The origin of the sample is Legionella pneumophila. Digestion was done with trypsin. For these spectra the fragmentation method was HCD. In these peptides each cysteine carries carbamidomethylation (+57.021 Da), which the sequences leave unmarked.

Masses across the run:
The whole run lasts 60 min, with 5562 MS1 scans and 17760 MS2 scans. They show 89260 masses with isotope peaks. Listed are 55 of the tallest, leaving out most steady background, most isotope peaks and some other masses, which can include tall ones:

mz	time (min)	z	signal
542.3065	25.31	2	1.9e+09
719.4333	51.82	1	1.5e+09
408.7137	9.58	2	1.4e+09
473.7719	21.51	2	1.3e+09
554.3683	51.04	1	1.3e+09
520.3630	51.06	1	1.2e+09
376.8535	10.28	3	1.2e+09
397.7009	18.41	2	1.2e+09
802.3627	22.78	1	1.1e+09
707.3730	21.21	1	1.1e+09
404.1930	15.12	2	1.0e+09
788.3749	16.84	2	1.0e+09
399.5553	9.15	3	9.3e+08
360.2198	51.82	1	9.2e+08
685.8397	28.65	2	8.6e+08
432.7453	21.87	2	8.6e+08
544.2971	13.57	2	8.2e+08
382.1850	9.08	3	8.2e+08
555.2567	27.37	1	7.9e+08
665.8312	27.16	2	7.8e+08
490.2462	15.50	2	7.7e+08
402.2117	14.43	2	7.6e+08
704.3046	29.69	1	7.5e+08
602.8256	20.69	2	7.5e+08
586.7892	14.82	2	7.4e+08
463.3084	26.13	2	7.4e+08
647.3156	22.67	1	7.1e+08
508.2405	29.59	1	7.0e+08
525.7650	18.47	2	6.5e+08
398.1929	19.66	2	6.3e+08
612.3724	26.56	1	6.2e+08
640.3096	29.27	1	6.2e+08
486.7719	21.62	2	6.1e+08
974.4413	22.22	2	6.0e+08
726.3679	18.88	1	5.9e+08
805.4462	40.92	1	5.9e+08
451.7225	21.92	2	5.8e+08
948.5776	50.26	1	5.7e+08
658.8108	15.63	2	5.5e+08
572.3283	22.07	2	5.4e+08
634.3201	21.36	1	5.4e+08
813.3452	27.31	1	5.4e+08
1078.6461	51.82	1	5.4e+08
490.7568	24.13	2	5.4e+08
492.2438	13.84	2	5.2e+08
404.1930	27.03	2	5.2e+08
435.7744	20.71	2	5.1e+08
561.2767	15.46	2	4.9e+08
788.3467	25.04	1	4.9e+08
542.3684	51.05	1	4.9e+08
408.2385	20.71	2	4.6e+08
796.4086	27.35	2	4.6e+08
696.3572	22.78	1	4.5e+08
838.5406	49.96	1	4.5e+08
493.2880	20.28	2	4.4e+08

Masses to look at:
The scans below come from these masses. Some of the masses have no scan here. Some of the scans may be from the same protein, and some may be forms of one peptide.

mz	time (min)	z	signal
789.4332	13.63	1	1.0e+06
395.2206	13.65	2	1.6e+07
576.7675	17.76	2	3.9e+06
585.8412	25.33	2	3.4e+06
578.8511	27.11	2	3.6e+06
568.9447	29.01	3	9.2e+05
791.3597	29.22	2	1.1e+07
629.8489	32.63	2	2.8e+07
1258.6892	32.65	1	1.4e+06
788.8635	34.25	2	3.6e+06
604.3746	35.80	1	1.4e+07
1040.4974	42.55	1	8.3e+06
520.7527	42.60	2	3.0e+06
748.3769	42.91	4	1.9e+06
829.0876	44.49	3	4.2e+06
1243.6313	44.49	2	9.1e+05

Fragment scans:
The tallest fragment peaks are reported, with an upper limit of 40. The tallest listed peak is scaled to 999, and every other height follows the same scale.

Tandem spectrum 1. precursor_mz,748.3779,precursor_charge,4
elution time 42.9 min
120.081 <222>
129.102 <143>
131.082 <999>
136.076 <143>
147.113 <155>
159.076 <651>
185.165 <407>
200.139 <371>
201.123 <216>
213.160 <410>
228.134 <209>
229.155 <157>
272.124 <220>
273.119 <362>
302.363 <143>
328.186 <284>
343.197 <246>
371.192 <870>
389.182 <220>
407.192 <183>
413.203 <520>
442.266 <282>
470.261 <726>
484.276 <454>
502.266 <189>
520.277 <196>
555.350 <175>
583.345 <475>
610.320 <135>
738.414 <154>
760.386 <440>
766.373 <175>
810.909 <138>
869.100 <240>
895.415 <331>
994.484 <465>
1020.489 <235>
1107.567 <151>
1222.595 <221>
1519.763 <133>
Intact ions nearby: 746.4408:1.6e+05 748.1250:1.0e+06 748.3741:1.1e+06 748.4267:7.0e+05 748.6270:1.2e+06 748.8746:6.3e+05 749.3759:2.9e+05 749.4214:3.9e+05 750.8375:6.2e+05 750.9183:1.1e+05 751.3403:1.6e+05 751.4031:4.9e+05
Peaks accounted for: a2 131.082 | int. LEQ 371.192 | b2 159.076 | int. PSLD 413.203 | y8 994.484 | y13++ 760.386 | b3 273.119 | y7 895.415 | int. DIV 328.186 | imm F 120.081 | y10 1222.595 | y6 766.373 | y1 147.113 | y9 1107.567 | y1-H2O 129.102 | y14++ 810.909 | y13 1519.763
Proposed sequence: SANLEQFEHISLTPSLDIVEDKDNFK as its M+1 isotope
Confidence in the match: 90%
Protein: Hsp20/alpha crystallin family protein (JBK99_03280, A0A128WWB4)

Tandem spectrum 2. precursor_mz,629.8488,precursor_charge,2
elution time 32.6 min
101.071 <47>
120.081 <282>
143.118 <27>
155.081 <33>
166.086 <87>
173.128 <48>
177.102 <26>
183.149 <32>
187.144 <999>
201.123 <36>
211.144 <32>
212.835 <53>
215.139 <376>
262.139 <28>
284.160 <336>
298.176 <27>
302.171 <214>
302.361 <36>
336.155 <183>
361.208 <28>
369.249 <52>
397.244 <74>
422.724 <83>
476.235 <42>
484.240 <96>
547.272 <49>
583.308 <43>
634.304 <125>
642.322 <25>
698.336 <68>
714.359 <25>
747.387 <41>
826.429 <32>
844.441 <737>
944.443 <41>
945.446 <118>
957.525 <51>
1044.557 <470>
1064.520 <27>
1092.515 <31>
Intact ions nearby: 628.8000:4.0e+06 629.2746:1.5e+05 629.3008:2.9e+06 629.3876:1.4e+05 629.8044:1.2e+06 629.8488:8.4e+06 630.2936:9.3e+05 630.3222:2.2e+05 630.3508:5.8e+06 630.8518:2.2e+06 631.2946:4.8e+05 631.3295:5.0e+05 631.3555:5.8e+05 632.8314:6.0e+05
Peaks accounted for: a2 187.144 | y8 844.441 | y10 1044.557 | b2 215.139 | b3-H2O 284.160 | b3 302.171 | y6 634.304 | int. PLSAD 484.240 | y8++ 422.724 | b4-H2O 397.244 | y9 957.525 | y5 547.272 | int. IS-CO 173.128 | int. PLSADV 583.308 | y4 476.235 | y7 747.387 | int. IS 201.123 | int. LP 211.144 | int. LP-CO 183.149 | y8-H2O 826.429 | y3 361.208 | y2 262.139 | int. SLP 298.176
Proposed sequence: TISLPLSADVDK
Confidence in the match: 99%
Protein: Hsp20/alpha crystallin family protein (JBK99_03280, A0A128WWB4)

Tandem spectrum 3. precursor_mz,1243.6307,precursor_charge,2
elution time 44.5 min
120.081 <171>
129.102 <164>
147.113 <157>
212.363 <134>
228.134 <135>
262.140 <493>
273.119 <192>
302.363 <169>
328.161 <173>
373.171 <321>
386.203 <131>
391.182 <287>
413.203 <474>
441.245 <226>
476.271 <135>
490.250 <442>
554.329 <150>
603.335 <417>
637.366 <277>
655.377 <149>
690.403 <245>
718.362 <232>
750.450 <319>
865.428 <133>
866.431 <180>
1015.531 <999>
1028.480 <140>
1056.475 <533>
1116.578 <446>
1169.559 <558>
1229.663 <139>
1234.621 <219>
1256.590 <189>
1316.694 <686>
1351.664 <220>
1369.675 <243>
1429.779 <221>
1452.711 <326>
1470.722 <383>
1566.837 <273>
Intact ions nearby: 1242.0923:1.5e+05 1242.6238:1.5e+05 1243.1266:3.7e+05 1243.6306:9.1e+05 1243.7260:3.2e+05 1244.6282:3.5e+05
Peaks accounted for: y9 1015.531 | y12 1316.694 | b10 1169.559 | b9 1056.475 | y2 262.140 | int. PSLD 413.203 | y10 1116.578 | y4 490.250 | y5 603.335 | b13 1470.722 | b13-H2O 1452.711 | y3-H2O 373.171 | y3 391.182 | y14 1566.837 | b12 1369.675 | y6 718.362 | y13 1429.779 | b12-H2O 1351.664 | parent-NH3++ 1234.621 | b3 273.119 | b11 1256.590 | imm F 120.081 | y1-H2O 129.102 | y1 147.113 | a9 1028.480 | y11 1229.663 | int. NL 228.134 | b4 386.203
Proposed sequence: SANLEQFEHISLTPSLDIVEDK as its M+1 isotope
Confidence in the match: 99%
Protein: Hsp20/alpha crystallin family protein (JBK99_03280, A0A128WWB4)

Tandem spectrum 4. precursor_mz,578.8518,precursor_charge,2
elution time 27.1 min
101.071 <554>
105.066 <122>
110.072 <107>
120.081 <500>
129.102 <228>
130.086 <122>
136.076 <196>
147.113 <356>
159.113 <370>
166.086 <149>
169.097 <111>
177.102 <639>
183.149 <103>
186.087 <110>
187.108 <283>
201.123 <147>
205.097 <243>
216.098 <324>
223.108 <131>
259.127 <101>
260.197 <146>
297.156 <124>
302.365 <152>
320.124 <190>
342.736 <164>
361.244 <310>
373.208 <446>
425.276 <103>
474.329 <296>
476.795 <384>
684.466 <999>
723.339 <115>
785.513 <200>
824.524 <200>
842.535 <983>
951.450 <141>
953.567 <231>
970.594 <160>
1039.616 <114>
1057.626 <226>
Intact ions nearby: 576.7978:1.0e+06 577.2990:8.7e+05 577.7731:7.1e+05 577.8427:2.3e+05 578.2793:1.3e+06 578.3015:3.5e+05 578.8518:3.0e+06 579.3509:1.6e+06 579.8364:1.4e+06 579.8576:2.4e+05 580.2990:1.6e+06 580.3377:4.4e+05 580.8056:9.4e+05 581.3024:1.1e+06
Peaks accounted for: y6 684.466 | y8 842.535 | imm Q 101.071 | y9-H2O++ 476.795 | a2 159.113 | y1 147.113 | int. SQ 216.098 | y3 361.244 | y4 474.329 | b2 187.108 | y9-NH3 953.567 | y1-H2O 129.102 | y10 1057.626 | y8-H2O 824.524 | y7 785.513 | y6++ 342.736 | y9 970.594 | y2 260.197 | b3-H2O 297.156 | y1-NH3 130.086 | y10-H2O 1039.616 | b2-H2O 169.097 | int. QG 186.087 | int. TPIL 425.276
Proposed sequence: VSQGTPILTLK
Confidence in the match: 99%
Protein: Acetyltransferase component of pyruvate dehydrogenase complex (aceF, Q5ZVD7)

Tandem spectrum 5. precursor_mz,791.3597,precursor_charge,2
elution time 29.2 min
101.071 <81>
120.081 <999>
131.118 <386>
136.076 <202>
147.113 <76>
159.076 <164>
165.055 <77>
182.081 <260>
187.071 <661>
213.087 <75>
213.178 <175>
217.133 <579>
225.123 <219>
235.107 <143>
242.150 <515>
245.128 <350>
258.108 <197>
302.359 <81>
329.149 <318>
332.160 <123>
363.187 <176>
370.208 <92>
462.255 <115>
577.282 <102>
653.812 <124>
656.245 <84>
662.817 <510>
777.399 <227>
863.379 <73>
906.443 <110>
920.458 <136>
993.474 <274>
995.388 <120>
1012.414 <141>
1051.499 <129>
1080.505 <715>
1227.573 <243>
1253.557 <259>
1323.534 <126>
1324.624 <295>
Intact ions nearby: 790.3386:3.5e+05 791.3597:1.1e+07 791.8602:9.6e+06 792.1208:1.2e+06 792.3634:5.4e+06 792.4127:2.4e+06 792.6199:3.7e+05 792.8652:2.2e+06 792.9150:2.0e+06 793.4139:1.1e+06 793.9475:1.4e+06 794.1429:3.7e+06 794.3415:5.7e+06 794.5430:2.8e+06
Peaks accounted for: imm F 120.081 | b2 242.150 | y2 329.149 | y1 182.081 | b11 1253.557 | b2-NH3 225.123 | imm Y 136.076 | b8 920.458 | b9 1051.499 | y11-NH3 1323.534 | b3 370.208 | imm Q 101.071
Proposed sequence: LQQEVNHAMSDFY
Confidence in the match: 90%
Protein: Hsp20/alpha crystallin family protein (JBK99_03280, A0A128WWB4)

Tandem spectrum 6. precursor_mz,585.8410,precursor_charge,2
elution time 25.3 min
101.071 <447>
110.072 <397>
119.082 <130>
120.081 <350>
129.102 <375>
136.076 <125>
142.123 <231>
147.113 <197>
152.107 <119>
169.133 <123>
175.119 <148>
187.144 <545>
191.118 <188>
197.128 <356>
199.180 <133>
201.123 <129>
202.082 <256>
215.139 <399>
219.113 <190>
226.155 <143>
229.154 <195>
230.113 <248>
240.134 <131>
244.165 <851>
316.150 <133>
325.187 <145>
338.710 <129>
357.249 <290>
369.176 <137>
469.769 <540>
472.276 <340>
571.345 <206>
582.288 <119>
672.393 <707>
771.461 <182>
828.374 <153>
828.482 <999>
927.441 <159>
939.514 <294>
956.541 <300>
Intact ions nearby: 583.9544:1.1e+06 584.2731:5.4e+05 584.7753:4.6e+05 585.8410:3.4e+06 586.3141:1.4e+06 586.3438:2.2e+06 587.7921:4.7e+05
Peaks accounted for: y8 828.482 | y2 244.165 | y6 672.393 | a2 187.144 | y9-H2O++ 469.769 | imm Q 101.071 | b2 215.139 | y1-H2O 129.102 | b2-H2O 197.128 | y4 472.276 | y9 956.541 | y9-NH3 939.514 | y3 357.249 | int. TQ 230.113 | y5 571.345 | y1 147.113 | y7 771.461 | b3-H2O 325.187 | y2-H2O 226.155 | int. TVD 316.150 | int. VT 201.123
Proposed sequence: LTQGVTVDLPK
Confidence in the match: 99%
Protein: Tol-Pal system protein TolR (tolR, A0A128W0C9)

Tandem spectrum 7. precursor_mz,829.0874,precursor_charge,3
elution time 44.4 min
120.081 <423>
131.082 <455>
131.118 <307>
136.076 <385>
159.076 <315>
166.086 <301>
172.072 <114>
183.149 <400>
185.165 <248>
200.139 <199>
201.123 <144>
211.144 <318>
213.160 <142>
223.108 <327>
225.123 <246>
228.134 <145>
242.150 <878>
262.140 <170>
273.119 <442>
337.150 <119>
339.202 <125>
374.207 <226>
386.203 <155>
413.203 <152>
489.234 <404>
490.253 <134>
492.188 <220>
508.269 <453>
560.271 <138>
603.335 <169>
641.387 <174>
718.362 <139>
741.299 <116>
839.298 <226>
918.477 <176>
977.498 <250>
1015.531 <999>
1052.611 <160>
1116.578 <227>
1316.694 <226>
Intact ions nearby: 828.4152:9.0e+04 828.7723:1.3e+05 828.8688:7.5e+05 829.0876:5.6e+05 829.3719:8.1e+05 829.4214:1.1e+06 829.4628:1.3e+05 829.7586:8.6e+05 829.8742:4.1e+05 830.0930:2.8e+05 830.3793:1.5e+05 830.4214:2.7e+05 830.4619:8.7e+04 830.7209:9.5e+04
Peaks accounted for: y9 1015.531 | a2 131.082 | y9++ 508.269 | b3 273.119 | imm F 120.081 | b2 159.076 | y17-NH3++ 977.498 | int. IV-CO 185.165 | y10 1116.578 | y12 1316.694 | int. NL-CO 200.139 | y8 918.477 | y2 262.140 | y5 603.335 | b4 386.203 | int. PSLD 413.203 | int. NL 228.134 | int. IS 201.123 | int. IV 213.160 | y6 718.362 | y4 490.253
Proposed sequence: SANLEQFEHISLTPSLDIVEDK
Confidence in the match: 99%
Protein: Hsp20/alpha crystallin family protein (JBK99_03280, A0A128WWB4)

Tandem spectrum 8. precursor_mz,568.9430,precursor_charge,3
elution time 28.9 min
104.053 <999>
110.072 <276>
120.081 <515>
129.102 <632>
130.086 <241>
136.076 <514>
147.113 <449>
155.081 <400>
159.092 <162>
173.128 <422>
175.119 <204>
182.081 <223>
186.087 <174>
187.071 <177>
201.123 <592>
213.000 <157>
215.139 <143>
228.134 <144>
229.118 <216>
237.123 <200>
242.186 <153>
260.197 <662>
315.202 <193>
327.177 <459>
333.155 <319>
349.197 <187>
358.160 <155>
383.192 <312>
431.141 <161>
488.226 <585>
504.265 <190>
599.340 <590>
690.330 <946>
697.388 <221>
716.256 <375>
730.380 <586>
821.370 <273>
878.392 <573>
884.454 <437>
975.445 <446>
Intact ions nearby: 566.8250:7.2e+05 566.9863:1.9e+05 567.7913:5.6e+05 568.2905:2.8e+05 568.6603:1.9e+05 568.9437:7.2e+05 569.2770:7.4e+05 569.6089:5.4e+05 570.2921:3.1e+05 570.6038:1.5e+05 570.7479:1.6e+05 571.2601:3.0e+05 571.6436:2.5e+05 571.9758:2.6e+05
Peaks accounted for: imm M 104.053 | y6 690.330 | y2 260.197 | y1-H2O 129.102 | int. EV-CO 201.123 | b5 599.340 | b6 730.380 | y9++ 488.226 | y8 878.392 | y1 147.113 | y9 975.445 | b8 884.454 | int. PG 155.081 | y7 821.370 | y1-NH3 130.086 | int. EV 229.118 | y4 504.265 | int. GE 187.071 | int. GEED 431.141 | int. EVE 358.160 | b2 242.186
Proposed sequence: KIEVEMPGMGEEDIK
Confidence in the match: 99%
Protein: Hsp20/alpha crystallin family protein (JBK99_03280, A0A128WWB4)

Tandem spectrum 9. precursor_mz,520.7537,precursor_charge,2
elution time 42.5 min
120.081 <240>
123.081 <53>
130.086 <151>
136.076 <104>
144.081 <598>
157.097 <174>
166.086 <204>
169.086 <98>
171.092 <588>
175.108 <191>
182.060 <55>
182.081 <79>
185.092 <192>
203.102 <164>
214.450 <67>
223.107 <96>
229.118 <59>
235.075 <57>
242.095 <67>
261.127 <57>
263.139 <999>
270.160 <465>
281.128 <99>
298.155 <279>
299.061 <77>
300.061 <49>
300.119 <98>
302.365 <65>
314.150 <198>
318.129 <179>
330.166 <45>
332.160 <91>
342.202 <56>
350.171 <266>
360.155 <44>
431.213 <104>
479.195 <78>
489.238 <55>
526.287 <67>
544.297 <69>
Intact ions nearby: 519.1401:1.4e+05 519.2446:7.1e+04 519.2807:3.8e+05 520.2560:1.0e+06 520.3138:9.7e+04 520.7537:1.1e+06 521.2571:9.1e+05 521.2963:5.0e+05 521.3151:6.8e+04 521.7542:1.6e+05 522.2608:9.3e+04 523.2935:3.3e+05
Peaks accounted for: y2 263.139 | y3 350.171 | imm F 120.081 | y1 166.086 | b2-H2O 185.092 | a2 175.108 | b3 318.129 | b2 203.102 | b4 431.213 | b3-H2O 300.119 | y3-H2O 332.160 | y4-H2O 479.195 | b5 544.297 | b5-H2O 526.287 | int. DL 229.118 | int. M[Oxidation]S 235.075 | int. LM[Oxidation] 261.127 | int. DLL 342.202 | int. DLLM[Oxidation] 489.238 | int. TDL 330.166
Proposed sequence: TTDLLM[Oxidation]SPF
Confidence in the match: 99%
Protein: Hsp20/alpha crystallin family protein (JBK99_03280, A0A128WWB4)

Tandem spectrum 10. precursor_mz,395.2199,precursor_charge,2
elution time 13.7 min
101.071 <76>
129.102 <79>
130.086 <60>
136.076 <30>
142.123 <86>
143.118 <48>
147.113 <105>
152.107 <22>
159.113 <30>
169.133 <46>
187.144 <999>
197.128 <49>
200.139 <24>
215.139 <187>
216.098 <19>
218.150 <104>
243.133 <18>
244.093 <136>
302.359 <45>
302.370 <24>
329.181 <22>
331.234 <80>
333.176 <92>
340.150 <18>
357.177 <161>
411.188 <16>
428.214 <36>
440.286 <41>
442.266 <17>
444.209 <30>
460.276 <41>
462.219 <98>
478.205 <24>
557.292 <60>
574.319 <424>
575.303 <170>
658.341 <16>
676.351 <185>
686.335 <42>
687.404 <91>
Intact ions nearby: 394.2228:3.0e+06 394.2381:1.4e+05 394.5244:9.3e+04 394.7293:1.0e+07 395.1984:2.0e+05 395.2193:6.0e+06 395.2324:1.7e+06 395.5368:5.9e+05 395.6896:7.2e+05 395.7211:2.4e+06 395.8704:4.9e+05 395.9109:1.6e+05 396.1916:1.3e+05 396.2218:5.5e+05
Peaks accounted for: a2 187.144 | b2 215.139 | y6 676.351 | y5 575.303 | y1 147.113 | y4 462.219 | y3 333.176 | y1-H2O 129.102 | y1-NH3 130.086 | y5-H2O 557.292 | b2-H2O 197.128 | y4-H2O 444.209 | int. IE 243.133 | y6-H2O 658.341
Proposed sequence: LTIEGEK
Confidence in the match: 95%
Protein: Hsp20/alpha crystallin family protein (JBK99_03280, A0A128WWB4)

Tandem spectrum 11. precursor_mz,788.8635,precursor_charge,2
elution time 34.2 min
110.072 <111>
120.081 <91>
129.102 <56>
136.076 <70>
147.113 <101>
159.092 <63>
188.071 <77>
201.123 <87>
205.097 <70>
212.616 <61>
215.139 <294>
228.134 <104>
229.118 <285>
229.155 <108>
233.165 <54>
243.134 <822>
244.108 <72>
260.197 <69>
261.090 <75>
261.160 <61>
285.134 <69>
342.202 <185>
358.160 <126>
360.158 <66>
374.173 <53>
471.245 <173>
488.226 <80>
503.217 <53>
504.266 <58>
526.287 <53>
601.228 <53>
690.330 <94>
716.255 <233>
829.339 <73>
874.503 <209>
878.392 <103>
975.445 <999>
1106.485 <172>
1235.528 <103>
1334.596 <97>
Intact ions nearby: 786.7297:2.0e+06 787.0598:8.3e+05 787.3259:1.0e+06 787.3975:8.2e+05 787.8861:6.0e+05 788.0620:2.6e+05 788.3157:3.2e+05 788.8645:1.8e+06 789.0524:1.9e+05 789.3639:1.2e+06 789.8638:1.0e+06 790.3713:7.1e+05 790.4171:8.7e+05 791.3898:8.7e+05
Compared with scan 8, the neutral mass is about 128.09 Da lighter. Recurring here: scan 8's y1, y2, y4, y6, y8, y9 and y9++. Moved by the same mass: that scan's b5 to 471.245 (b4 here).
Peaks accounted for: y9 975.445 | b2 243.134 | a2 215.139 | int. EV 229.118 | b3 342.202 | b4 471.245 | y10 1106.485 | int. EVE 358.160 | y11 1235.528 | y8 878.392 | y1 147.113 | y12 1334.596 | y6 690.330 | int. EV-CO 201.123 | y9++ 488.226 | int. EM 261.090 | y2 260.197 | int. VEM 360.158 | y4 504.266 | y1-H2O 129.102 | int. PGMGEE 601.228
Proposed sequence: IEVEMPGMGEEDIK
Confidence in the match: 99%
Protein: Hsp20/alpha crystallin family protein (JBK99_03280, A0A128WWB4)

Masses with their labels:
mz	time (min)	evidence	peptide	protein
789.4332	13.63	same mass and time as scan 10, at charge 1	LTIEGEK	Hsp20/alpha crystallin family protein (A0A128WWB4)
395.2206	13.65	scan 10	LTIEGEK	Hsp20/alpha crystallin family protein (A0A128WWB4)
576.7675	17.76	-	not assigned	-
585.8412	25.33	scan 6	LTQGVTVDLPK	tolR
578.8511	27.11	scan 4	VSQGTPILTLK	aceF
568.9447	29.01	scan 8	KIEVEMPGMGEEDIK	Hsp20/alpha crystallin family protein (A0A128WWB4)
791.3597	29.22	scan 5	LQQEVNHAMSDFY	Hsp20/alpha crystallin family protein (A0A128WWB4)
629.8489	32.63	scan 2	TISLPLSADVDK	Hsp20/alpha crystallin family protein (A0A128WWB4)
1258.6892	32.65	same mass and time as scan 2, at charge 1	TISLPLSADVDK	Hsp20/alpha crystallin family protein (A0A128WWB4)
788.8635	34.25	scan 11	IEVEMPGMGEEDIK	Hsp20/alpha crystallin family protein (A0A128WWB4)
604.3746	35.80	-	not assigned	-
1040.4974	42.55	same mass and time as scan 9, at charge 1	TTDLLM[Oxidation]SPF	Hsp20/alpha crystallin family protein (A0A128WWB4)
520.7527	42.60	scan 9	TTDLLM[Oxidation]SPF	Hsp20/alpha crystallin family protein (A0A128WWB4)
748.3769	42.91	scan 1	SANLEQFEHISLTPSLDIVEDKDNFK as its M+1 isotope	Hsp20/alpha crystallin family protein (A0A128WWB4)
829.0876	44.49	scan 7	SANLEQFEHISLTPSLDIVEDK	Hsp20/alpha crystallin family protein (A0A128WWB4)
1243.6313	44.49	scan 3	SANLEQFEHISLTPSLDIVEDK as its M+1 isotope	Hsp20/alpha crystallin family protein (A0A128WWB4)

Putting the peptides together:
- Scans 1, 2, 3, 5, 7, 8, 9, 10 and 11: 8 peptides of Hsp20/alpha crystallin family protein (JBK99_03280, A0A128WWB4). These scans cover residues 12-20, 23-35, 43-82, 90-96 and 120-131 of its 164 residues.